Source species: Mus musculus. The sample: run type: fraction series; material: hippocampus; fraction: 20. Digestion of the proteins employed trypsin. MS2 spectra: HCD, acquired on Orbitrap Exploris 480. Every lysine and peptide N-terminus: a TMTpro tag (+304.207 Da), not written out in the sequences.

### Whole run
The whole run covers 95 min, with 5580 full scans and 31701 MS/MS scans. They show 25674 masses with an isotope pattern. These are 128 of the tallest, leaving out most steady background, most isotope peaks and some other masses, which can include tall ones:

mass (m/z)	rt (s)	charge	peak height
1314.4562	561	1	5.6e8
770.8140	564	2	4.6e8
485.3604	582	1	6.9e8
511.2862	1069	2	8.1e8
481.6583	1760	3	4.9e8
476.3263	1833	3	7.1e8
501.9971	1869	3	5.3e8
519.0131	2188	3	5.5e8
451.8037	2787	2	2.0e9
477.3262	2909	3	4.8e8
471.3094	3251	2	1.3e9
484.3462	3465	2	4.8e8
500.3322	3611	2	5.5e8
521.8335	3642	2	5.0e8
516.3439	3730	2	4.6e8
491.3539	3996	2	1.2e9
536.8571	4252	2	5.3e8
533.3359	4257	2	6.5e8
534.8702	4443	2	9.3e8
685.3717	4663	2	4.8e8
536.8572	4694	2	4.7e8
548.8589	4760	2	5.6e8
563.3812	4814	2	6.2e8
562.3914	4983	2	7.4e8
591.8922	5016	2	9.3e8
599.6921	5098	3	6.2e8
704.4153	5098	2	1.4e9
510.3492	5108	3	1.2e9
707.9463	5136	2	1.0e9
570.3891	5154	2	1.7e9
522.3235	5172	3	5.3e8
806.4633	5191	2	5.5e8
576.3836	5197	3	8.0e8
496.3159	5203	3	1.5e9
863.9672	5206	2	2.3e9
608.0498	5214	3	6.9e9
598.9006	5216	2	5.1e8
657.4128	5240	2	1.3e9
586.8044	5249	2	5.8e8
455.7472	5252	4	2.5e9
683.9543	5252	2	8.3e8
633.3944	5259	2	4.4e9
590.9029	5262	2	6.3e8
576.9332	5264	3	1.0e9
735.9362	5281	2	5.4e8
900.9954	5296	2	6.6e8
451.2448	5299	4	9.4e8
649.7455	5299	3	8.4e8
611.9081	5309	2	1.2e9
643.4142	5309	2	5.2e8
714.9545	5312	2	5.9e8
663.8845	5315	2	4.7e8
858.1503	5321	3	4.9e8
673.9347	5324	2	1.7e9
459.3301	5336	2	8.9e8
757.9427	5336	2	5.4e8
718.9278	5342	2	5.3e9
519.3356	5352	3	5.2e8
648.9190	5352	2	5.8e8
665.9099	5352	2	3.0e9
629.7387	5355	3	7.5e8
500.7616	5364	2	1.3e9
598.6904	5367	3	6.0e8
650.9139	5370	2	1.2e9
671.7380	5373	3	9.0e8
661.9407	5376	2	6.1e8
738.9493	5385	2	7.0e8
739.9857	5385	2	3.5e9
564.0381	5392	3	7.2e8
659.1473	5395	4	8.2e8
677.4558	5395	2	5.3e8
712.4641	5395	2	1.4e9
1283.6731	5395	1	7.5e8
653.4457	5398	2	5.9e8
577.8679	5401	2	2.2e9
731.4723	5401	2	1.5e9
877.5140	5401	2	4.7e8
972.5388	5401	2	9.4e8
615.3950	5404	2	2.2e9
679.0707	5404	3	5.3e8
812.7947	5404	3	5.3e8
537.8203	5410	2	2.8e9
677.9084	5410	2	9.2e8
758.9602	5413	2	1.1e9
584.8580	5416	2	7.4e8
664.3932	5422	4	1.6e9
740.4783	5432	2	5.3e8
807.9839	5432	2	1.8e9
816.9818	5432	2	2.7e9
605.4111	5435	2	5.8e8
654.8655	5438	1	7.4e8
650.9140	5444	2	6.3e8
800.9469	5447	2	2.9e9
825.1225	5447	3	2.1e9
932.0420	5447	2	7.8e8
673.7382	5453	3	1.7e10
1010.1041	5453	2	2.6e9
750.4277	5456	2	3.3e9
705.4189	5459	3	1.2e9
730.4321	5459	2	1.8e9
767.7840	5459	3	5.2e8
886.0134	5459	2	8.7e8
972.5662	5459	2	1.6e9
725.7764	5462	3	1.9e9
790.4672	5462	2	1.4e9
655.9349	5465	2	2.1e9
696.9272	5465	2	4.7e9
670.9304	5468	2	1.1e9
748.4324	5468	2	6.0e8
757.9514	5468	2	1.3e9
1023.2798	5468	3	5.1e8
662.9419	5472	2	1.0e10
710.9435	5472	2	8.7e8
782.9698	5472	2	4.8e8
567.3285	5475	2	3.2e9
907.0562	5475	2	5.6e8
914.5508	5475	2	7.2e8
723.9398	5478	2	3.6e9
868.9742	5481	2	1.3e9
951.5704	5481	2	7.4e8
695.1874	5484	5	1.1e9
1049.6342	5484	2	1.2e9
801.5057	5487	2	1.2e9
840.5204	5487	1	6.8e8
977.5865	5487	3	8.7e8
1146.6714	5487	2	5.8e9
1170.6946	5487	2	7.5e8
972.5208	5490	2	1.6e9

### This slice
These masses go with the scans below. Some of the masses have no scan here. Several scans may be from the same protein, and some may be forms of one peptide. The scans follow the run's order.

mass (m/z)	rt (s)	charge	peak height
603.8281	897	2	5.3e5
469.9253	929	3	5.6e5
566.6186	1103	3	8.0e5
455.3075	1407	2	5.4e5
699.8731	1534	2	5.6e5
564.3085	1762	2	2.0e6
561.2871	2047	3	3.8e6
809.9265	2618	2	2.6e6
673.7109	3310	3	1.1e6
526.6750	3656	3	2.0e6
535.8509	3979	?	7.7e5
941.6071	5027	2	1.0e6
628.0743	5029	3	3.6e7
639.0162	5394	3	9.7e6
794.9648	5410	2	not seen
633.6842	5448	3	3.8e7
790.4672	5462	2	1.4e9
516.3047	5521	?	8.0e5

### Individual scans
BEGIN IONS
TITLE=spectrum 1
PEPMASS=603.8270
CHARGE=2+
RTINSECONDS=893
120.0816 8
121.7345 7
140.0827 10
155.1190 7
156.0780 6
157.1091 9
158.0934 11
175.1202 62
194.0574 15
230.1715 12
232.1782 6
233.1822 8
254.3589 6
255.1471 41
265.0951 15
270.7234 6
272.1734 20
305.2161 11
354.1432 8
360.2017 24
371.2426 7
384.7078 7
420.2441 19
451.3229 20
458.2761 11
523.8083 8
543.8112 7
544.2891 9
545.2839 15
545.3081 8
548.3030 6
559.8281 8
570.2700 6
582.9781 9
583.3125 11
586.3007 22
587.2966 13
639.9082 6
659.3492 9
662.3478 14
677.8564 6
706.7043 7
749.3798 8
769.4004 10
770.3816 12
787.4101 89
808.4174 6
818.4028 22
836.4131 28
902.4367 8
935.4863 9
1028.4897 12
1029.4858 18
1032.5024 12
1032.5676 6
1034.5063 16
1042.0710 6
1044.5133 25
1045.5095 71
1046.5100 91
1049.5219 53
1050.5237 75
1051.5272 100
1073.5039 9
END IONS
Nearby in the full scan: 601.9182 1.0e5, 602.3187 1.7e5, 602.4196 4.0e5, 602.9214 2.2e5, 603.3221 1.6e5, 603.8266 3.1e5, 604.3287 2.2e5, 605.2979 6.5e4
Best match: DQNSSVPR, almost certain
Fragment assignments:
y1-18 157.1091
y1-17 158.0934
y1 175.1202
y2-17 255.1471
y2 272.1734
tag ion 305.2161
y3 371.2426
b1 420.2441
y4 458.2761
y5 545.3081
b2 548.3030
y6 659.3492
b3 662.3478
b4 749.3798
y7-18 769.4004
y7-17 770.3816
y7 787.4101
a5 808.4174
b5-18 818.4028
b5 836.4131
b6 935.4863

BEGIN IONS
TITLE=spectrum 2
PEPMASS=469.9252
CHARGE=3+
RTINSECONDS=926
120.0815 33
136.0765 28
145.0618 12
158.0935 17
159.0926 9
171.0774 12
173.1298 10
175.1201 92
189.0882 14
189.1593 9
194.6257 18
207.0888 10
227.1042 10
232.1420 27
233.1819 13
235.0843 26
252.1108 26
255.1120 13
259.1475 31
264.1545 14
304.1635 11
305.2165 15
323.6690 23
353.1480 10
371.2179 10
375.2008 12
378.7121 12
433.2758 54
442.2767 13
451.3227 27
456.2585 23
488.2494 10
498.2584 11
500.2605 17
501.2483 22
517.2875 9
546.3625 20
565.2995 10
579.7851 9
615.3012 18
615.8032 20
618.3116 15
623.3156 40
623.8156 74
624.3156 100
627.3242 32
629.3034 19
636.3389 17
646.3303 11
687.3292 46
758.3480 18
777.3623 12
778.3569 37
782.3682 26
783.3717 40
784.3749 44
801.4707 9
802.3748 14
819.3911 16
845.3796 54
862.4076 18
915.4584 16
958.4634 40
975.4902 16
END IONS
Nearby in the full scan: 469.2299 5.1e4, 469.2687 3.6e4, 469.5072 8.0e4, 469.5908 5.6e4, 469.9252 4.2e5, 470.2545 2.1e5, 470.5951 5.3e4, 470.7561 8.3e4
Best match: QLSEEERGR, almost certain
Fragment assignments:
y1-17 158.0935
y1 175.1201
y3^2 194.6257
y2 232.1420
y4^2 259.1475
tag ion 305.2165
y5^2 323.6690
y3-17 371.2179
b1 433.2758
y8^2 488.2494
y4-17 500.2605
y4 517.2875
b2 546.3625
y5-17 629.3034
y5 646.3303
y6-17 758.3480
y7-17 845.3796
y7 862.4076
y8-17 958.4634
y8 975.4902

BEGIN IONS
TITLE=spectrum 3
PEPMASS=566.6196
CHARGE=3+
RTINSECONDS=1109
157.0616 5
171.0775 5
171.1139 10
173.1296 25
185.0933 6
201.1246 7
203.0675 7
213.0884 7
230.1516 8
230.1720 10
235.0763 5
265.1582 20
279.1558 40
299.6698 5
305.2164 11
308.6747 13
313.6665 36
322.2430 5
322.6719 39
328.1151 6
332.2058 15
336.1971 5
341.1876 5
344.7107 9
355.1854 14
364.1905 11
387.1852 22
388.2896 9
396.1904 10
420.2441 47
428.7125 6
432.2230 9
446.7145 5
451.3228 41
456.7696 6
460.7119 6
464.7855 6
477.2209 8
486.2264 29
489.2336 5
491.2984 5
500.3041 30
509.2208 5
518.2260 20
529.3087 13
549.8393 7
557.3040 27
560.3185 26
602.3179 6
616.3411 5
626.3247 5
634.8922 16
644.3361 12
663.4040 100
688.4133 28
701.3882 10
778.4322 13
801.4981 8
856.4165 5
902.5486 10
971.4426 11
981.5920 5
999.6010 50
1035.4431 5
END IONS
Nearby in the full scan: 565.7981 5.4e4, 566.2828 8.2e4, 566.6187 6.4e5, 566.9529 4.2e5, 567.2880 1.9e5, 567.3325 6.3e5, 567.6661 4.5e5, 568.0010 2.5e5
Best match: DHSM[Oxidation]EDPDK, almost certain
Fragment assignments:
int. DP-28 185.0933
int. DP 213.0884
int. SM[Oxidation] 235.0763
b2^2 279.1558
tag ion 305.2164
b3-18^2 313.6665
b3^2 322.6719
int. DPD 328.1151
y3^2 332.2058
b4-18^2 387.1852
b4^2 396.1904
b1 420.2441
y1 451.3228
b5^2 460.7119
b6-18^2 509.2208
b6^2 518.2260
a2 529.3087
b2 557.3040
a3 616.3411
b3-18 626.3247
b3 644.3361
y3 663.4040
y4 778.4322
b5-64 856.4165
b6-64 971.4426
b6 1035.4431

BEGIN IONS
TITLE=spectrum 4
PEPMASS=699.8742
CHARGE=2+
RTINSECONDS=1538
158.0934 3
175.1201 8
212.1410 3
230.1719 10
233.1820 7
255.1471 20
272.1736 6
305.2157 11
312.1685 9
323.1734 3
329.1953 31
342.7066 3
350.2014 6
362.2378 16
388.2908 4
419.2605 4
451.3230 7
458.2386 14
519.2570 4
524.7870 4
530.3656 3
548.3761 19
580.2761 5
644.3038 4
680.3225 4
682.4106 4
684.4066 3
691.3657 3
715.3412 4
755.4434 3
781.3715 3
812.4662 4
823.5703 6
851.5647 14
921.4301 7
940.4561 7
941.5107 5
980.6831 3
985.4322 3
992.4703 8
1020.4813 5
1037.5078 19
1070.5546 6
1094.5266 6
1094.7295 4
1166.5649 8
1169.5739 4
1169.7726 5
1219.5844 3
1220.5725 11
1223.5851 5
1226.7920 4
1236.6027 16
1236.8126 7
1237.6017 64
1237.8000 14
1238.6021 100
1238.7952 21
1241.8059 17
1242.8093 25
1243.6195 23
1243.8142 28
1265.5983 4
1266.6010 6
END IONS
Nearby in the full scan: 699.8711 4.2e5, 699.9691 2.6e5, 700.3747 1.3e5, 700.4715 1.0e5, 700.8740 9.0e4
Best match: GPPQAGEEGPR, almost certain
Fragment assignments:
y1-17 158.0934
y1 175.1201
y2-17 255.1471
y2 272.1736
tag ion 305.2157
y3-17 312.1685
int. PPQ 323.1734
y3 329.1953
b1 362.2378
y4 458.2386
y10^2 519.2570
int. PPQAGE 580.2761
y6 644.3038
b4 684.4066
precursor-17^2 691.3657
y7 715.3412
b5 755.4434
b6 812.4662
y9 940.4561
b7 941.5107
y10-17 1020.4813
y10 1037.5078
b8 1070.5546

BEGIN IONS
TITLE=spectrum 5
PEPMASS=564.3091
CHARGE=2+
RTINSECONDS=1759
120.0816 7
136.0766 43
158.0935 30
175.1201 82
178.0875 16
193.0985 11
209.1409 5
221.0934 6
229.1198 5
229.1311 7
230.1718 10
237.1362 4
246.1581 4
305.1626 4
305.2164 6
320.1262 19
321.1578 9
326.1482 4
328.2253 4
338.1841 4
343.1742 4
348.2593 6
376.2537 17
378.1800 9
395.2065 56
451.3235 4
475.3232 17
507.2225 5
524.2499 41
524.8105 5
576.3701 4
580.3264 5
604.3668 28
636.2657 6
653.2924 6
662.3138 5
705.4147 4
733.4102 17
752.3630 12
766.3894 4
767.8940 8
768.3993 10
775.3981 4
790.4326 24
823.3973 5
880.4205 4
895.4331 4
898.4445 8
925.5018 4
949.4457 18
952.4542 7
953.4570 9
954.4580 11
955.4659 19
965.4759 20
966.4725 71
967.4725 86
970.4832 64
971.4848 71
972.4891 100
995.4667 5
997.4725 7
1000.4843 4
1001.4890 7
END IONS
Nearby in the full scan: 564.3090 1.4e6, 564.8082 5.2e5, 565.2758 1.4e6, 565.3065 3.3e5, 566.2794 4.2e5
Best match: AVEEGYR, almost certain
Fragment assignments:
imm(Y) 136.0766
y1-17 158.0935
y1 175.1201
tag ion 305.2164
y2-17 321.1578
y2 338.1841
a1 348.2593
b1 376.2537
y3-17 378.1800
y3 395.2065
b2 475.3232
y4-17 507.2225
y4 524.2499
a3 576.3701
b3 604.3668
y5-17 636.2657
y5 653.2924
a4 705.4147
b4 733.4102
y6 752.3630
b5 790.4326

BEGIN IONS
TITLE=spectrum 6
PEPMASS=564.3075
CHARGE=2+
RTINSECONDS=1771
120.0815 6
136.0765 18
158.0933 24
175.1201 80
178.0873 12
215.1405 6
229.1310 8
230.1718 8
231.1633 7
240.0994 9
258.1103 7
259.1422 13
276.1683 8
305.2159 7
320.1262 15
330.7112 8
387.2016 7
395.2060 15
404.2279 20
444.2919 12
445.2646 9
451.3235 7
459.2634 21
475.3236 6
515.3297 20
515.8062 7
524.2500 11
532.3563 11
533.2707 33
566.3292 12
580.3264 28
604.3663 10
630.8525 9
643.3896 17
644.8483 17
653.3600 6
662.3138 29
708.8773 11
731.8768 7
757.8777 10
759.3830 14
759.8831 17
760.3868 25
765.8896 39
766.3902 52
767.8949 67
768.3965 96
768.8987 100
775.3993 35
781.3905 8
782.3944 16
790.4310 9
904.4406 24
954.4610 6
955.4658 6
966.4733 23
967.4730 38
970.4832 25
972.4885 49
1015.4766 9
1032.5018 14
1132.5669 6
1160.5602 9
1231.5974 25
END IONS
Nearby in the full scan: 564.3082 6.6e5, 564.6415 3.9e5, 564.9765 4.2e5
The same precursor as scan 5 and at about the same time. Recurring here: scan 5's b2, b3, b5, y1, y3 and y4.
Best match: AVEEGYR, highly likely
Fragment assignments:
imm(Y) 136.0765
y1-17 158.0933
y1 175.1201
tag ion 305.2159
y3 395.2060
b2 475.3236
y4 524.2500
b3 604.3663
b5 790.4310

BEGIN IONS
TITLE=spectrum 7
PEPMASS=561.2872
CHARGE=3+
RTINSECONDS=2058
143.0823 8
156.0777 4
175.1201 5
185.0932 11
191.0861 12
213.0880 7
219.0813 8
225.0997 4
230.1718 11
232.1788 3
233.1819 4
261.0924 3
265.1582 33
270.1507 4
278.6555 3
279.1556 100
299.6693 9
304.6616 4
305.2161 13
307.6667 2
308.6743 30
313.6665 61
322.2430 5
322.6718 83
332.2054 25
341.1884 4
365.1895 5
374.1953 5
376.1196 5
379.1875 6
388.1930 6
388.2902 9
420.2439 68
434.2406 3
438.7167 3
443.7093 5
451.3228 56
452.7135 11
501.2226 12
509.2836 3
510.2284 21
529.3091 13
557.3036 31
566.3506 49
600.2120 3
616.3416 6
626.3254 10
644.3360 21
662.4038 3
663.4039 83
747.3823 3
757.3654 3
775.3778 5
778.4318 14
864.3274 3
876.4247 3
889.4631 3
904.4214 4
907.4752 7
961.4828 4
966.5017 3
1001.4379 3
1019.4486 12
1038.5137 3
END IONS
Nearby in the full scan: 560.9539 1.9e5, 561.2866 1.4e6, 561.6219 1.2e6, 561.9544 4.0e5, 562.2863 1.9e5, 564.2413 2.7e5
Relative to scan 3, this peptide measures about 16.00 Da lighter. Shared peaks include scan 3's b2, b2^2, b3, b3^2, y1, y3, y3^2 and y4. Moved by the same mass, divided by the ion's charge: scan 3's b4^2 to 388.1930, b5^2 to 452.7135, b6 to 1019.4486, b6^2 to 510.2284.
Best match: DHSMEDPDK, almost certain
Fragment assignments:
int. DP-28 185.0932
int. SM-28 191.0861
int. DP 213.0880
int. SM 219.0813
int. HS 225.0997
int. ME 261.0924
b2-18^2 270.1507
b2^2 279.1556
tag ion 305.2161
b3-18^2 313.6665
b3^2 322.6718
y3^2 332.2054
int. MED 376.1196
b4-18^2 379.1875
b4^2 388.1930
b1 420.2439
b5-18^2 443.7093
y1 451.3228
b5^2 452.7135
b6-18^2 501.2226
b6^2 510.2284
a2 529.3091
b2 557.3036
y2 566.3506
a3 616.3416
b3-18 626.3254
b3 644.3360
y3 663.4039
a4 747.3823
b4-18 757.3654
b4 775.3778
y4 778.4318
a5 876.4247
y5-18 889.4631
b5 904.4214
y5 907.4752
b6-18 1001.4379
b6 1019.4486
y6 1038.5137

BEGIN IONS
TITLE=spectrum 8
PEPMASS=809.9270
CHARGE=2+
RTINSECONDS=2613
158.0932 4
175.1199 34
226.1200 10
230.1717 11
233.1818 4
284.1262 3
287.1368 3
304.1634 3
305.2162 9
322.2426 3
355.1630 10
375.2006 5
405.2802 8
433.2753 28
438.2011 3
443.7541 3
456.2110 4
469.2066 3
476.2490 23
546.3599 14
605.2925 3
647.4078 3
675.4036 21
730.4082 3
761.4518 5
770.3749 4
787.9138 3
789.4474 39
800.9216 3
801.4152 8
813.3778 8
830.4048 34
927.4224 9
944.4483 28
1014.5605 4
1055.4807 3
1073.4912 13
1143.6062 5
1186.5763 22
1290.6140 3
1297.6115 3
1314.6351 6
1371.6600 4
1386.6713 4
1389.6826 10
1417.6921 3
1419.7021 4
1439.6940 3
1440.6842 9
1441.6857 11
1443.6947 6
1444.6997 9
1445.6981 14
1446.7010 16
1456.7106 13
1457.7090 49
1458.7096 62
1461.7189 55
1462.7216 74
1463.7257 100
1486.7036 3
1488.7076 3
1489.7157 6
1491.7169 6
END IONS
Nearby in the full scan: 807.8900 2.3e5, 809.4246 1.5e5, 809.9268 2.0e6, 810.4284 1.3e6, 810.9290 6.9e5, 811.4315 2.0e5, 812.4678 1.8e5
Best match: QLENPQETAER, almost certain
Fragment assignments:
y1-17 158.0932
y1 175.1199
y2-17 287.1368
y2 304.1634
tag ion 305.2162
int. PQE 355.1630
y3 375.2006
a1 405.2802
b1 433.2753
int. PQET 456.2110
int. ENPQ 469.2066
y4 476.2490
b2 546.3599
y5 605.2925
a3 647.4078
b3 675.4036
a4 761.4518
b4 789.4474
precursor-18^2 800.9216
precursor-17^2 801.4152
y7-17 813.3778
y7 830.4048
y8-17 927.4224
y8 944.4483
b6 1014.5605
y9-18 1055.4807
y9 1073.4912
b7 1143.6062
y10 1186.5763

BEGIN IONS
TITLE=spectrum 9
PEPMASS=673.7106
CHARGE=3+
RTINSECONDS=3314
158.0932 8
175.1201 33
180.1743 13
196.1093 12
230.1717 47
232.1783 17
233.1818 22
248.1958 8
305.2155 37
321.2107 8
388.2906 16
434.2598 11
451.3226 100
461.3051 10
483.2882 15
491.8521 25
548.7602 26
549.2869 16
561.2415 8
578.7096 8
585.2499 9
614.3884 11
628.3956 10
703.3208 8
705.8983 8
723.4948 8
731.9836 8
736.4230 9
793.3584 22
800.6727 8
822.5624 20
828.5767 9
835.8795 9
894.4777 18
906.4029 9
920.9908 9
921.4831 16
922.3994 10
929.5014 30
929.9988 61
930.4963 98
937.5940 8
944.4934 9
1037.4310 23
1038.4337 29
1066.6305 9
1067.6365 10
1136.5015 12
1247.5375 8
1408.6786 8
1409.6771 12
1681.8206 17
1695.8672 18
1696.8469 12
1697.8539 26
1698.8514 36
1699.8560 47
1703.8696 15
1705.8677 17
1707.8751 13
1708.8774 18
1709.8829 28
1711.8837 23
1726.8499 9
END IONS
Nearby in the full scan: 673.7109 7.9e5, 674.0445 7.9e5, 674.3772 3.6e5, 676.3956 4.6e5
Best match: EDEDEDVKK, almost certain
Fragment assignments:
tag ion 305.2155
b1 434.2598
y1 451.3226
y3^2 491.8521
b2 549.2869
b4 793.3584
b5 922.3994
b6 1037.4310
b6+i 1038.4337
b7 1136.5015

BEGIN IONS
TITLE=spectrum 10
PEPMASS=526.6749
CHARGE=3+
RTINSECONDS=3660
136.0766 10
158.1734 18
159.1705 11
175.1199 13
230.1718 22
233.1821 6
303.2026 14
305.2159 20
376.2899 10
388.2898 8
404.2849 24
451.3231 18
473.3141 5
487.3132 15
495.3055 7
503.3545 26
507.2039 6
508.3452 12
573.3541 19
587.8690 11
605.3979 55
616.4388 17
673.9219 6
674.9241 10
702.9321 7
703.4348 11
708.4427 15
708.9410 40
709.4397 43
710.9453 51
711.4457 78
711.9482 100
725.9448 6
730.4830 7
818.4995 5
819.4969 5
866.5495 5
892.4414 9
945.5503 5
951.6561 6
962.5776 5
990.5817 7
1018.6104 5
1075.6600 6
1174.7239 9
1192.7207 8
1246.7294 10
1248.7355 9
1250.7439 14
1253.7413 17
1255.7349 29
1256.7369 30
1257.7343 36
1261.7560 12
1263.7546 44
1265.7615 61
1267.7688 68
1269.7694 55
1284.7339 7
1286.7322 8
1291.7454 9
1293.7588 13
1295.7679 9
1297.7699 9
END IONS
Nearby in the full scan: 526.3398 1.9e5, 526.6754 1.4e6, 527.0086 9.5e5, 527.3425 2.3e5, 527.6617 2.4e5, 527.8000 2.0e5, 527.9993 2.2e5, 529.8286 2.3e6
Best match: VVLNSRPGK, almost certain
Fragment assignments:
y3^2 303.2026
tag ion 305.2159
a1 376.2899
b1 404.2849
y1 451.3231
b6^2 487.3132
b2 503.3545
y2 508.3452
y8^2 587.8690
y3 605.3979
b3 616.4388
b4 730.4830
y6-17 945.5503
y6 962.5776
y7 1075.6600
y8 1174.7239

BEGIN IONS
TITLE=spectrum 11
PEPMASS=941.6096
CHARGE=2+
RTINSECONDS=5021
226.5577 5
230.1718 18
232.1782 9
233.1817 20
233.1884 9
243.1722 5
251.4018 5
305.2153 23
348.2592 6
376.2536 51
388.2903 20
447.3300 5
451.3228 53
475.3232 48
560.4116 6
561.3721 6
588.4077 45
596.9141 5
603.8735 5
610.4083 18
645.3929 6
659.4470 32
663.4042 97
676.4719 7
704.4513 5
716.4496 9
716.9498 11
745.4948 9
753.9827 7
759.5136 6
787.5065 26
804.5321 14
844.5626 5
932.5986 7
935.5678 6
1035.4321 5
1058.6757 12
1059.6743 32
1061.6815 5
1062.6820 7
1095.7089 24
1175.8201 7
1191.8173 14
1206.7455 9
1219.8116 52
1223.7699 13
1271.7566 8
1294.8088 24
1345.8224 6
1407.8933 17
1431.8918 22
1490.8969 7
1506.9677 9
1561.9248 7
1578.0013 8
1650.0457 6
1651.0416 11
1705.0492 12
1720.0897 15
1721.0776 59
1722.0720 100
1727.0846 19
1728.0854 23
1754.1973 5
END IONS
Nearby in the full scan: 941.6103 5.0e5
Best match: AVLAQKPDK, almost certain
Fragment assignments:
tag ion 305.2153
a1 348.2592
b1 376.2536
a2 447.3300
y1 451.3228
b2 475.3232
a3 560.4116
int. QK 561.3721
b3 588.4077
y5-17^2 603.8735
b6^2 610.4083
y3-18 645.3929
b4 659.4470
y3 663.4042
y7^2 704.4513
b8^2 716.4496
b8^2+i 716.9498
int. LAQK 745.4948
y8^2 753.9827
a5 759.5136
b5 787.5065
precursor-18^2 932.5986
y4 1095.7089
a6 1191.8173
y5-17 1206.7455
b6 1219.8116
y5 1223.7699
y6 1294.8088
y7 1407.8933
b8 1431.8918
y8 1506.9677

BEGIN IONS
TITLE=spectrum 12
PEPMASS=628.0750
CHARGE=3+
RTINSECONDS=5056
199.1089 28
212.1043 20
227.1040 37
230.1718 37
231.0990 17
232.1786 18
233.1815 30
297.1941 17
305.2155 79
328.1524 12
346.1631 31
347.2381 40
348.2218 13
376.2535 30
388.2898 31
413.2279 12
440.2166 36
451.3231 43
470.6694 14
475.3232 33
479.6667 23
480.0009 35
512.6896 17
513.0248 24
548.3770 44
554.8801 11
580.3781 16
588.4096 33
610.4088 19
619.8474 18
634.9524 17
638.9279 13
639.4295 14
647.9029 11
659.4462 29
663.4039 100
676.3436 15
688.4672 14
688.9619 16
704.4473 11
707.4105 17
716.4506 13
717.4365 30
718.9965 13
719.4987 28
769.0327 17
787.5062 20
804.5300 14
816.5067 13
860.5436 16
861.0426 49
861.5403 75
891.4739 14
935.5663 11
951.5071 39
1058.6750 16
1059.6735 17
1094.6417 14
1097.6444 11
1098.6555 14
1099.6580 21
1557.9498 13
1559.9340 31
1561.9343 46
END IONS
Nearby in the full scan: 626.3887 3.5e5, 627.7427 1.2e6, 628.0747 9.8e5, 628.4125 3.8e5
Same neutral mass as scan 11, in a different charge state. The peaks in common include that scan's b3, b4, b5, b6^2, b8^2, y1, y3 and y7^2.
Best match: AVLAQKPDK, almost certain
Fragment assignments:
tag ion 305.2155
b1 376.2535
y1 451.3231
b2 475.3232
b3 588.4096
b6^2 610.4088
y6^2 647.9029
b4 659.4462
y3 663.4039
y7^2 704.4473
b8^2 716.4506
b5 787.5062

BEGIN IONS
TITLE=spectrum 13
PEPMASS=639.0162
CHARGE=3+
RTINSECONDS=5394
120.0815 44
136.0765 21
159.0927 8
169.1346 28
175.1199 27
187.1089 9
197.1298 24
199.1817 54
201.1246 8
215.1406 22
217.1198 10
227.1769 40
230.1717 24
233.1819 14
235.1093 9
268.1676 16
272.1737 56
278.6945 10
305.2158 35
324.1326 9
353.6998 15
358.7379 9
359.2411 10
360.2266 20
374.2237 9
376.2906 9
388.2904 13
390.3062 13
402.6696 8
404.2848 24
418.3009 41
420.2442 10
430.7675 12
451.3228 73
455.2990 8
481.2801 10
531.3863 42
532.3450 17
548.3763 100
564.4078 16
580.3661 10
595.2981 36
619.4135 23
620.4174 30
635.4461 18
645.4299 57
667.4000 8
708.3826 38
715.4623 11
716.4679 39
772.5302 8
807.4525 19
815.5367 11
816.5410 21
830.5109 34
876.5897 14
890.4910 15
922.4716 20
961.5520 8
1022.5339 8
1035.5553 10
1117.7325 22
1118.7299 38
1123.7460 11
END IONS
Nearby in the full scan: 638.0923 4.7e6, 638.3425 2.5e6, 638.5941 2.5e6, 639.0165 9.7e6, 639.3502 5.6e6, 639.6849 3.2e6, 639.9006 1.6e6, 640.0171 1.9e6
Best match: LINANMM[Oxidation]VLGHEPR, almost certain
Fragment assignments:
y1 175.1199
y2 272.1737
tag ion 305.2158
int. GHE 324.1326
a1 390.3062
b1 418.3009
b2 531.3863
y5 595.2981
b3 645.4299
y6 708.3826
b4 716.4679
y7 807.4525
b5 830.5109
y8-64 890.4910
b6 961.5520

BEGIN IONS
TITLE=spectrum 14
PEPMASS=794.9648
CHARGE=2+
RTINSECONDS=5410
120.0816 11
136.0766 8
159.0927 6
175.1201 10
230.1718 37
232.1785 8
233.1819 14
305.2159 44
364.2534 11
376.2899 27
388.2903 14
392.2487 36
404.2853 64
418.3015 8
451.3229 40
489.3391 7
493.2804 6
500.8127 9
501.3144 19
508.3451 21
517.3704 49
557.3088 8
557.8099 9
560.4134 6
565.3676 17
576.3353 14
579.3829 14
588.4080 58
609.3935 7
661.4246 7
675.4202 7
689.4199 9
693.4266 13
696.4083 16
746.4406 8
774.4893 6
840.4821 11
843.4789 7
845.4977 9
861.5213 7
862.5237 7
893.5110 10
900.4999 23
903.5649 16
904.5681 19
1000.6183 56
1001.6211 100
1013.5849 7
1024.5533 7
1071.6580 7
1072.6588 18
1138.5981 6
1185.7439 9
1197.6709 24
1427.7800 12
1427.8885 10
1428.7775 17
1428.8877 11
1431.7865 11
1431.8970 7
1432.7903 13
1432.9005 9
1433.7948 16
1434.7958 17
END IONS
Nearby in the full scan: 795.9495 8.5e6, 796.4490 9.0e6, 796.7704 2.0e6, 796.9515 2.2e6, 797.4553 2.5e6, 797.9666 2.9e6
Best match: SPSIGFMNK, highly likely
Fragment assignments:
imm(F) 120.0816
tag ion 305.2159
a1 364.2534
b1 392.2487
y1 451.3229
y2 565.3676
b3 576.3353
a4 661.4246
b4 689.4199
y3 696.4083
b5 746.4406
y4 843.4789
b6 893.5110
y5 900.4999
y6 1013.5849
b7 1024.5533
b8 1138.5981
y8 1197.6709

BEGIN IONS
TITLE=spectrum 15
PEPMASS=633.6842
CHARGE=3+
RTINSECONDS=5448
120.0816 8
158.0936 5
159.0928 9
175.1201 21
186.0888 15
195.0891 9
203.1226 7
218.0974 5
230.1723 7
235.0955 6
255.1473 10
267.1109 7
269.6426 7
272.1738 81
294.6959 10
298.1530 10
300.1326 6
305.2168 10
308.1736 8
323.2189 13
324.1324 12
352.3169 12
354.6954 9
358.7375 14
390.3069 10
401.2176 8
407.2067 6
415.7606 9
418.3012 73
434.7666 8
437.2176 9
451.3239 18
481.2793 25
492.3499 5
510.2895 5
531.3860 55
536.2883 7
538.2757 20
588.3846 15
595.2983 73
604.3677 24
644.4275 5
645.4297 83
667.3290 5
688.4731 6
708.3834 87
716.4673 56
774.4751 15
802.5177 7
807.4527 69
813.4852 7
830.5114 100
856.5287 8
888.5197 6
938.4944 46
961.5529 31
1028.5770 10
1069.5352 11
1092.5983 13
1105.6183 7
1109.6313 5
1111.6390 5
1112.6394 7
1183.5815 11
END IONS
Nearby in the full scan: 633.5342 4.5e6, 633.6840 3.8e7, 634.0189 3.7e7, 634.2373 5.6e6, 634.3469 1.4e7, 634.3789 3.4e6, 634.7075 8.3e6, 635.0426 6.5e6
Compared with scan 13, this peptide measures about 16.00 Da lighter. The peaks in common include scan 13's b4, b5, b6, y1, y2, y5, y6 and y7.
Best match: LINANMMVLGHEPR, almost certain
Fragment assignments:
y1-17 158.0936
y1 175.1201
int. NA 186.0888
int. GH 195.0891
y2-17 255.1473
int. HE 267.1109
y4^2 269.6426
y2 272.1738
y5^2 298.1530
int. NAN 300.1326
tag ion 305.2168
int. LGH 308.1736
int. GHE 324.1324
y6^2 354.6954
a1 390.3069
y3 401.2176
b1 418.3012
int. LGHE 437.2176
b2 531.3860
y4 538.2757
y5 595.2983
b3 645.4297
a4 688.4731
y6 708.3834
b4 716.4673
a5 802.5177
y7 807.4527
b5-17 813.4852
b5 830.5114
y8 938.4944
b6 961.5529
y9 1069.5352
b7 1092.5983
y10 1183.5815

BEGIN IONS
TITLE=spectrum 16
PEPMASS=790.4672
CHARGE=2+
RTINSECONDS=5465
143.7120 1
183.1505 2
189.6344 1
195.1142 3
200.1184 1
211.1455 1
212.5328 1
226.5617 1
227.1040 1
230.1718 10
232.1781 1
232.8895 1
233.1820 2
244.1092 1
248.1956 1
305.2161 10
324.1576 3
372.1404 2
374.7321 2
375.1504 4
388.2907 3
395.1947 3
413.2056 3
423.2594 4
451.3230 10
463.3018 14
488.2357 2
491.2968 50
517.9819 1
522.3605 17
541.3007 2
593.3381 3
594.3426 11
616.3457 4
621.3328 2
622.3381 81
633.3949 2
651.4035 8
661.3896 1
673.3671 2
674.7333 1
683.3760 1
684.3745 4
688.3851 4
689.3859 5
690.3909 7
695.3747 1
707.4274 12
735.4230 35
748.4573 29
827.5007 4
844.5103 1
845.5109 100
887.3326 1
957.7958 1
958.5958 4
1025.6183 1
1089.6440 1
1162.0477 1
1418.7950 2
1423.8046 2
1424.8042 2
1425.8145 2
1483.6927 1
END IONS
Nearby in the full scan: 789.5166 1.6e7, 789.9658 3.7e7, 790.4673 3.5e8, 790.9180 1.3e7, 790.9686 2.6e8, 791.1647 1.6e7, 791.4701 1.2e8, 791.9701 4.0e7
Best match: WMIPPEAK, almost certain
Fragment assignments:
int. IP-28 183.1505
int. PP 195.1142
int. IP 211.1455
int. PE 227.1040
tag ion 305.2161
int. PPE 324.1576
y4^2 374.7321
int. PPEA 395.1947
y5^2 423.2594
y1 451.3230
a1 463.3018
b1 491.2968
y2 522.3605
a2 594.3426
b2 622.3381
y3-18 633.3949
y3 651.4035
a3 707.4274
b3 735.4230
y4 748.4573
y5-18 827.5007
y5 845.5109
y6 958.5958
y7 1089.6440

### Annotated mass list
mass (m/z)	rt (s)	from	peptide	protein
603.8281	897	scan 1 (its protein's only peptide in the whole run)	DQNSSVPR	Wnk2 (rests on one peptide)
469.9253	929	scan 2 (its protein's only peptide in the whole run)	QLSEEERGR	Emc10 (rests on one peptide)
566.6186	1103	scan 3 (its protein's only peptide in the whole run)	DHSM[Oxidation]EDPDK	Ube2o (rests on one peptide)
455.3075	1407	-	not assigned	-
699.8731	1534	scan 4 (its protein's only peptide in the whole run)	GPPQAGEEGPR	Lmtk3 (rests on one peptide)
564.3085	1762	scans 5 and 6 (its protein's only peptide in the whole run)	AVEEGYR	Epha5 (rests on one peptide)
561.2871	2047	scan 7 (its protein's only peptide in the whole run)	DHSMEDPDK	Ube2o (rests on one peptide)
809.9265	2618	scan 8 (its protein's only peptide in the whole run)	QLENPQETAER	Rars2 (rests on one peptide)
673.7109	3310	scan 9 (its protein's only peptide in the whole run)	EDEDEDVKK	Akap8 (rests on one peptide)
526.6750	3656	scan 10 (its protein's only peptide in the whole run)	VVLNSRPGK	Ptgr2 (rests on one peptide)
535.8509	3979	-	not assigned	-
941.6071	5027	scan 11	AVLAQKPDK	Pclo
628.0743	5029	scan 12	AVLAQKPDK	Pclo
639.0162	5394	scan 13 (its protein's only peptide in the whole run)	LINANMM[Oxidation]VLGHEPR	Psmd14 (rests on one peptide)
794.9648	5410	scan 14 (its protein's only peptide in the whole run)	SPSIGFMNK	Ube2h (rests on one peptide)
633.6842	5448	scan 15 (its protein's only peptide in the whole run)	LINANMMVLGHEPR	Psmd14 (rests on one peptide)
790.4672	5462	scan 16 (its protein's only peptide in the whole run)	WMIPPEAK	Idh3a (rests on one peptide)
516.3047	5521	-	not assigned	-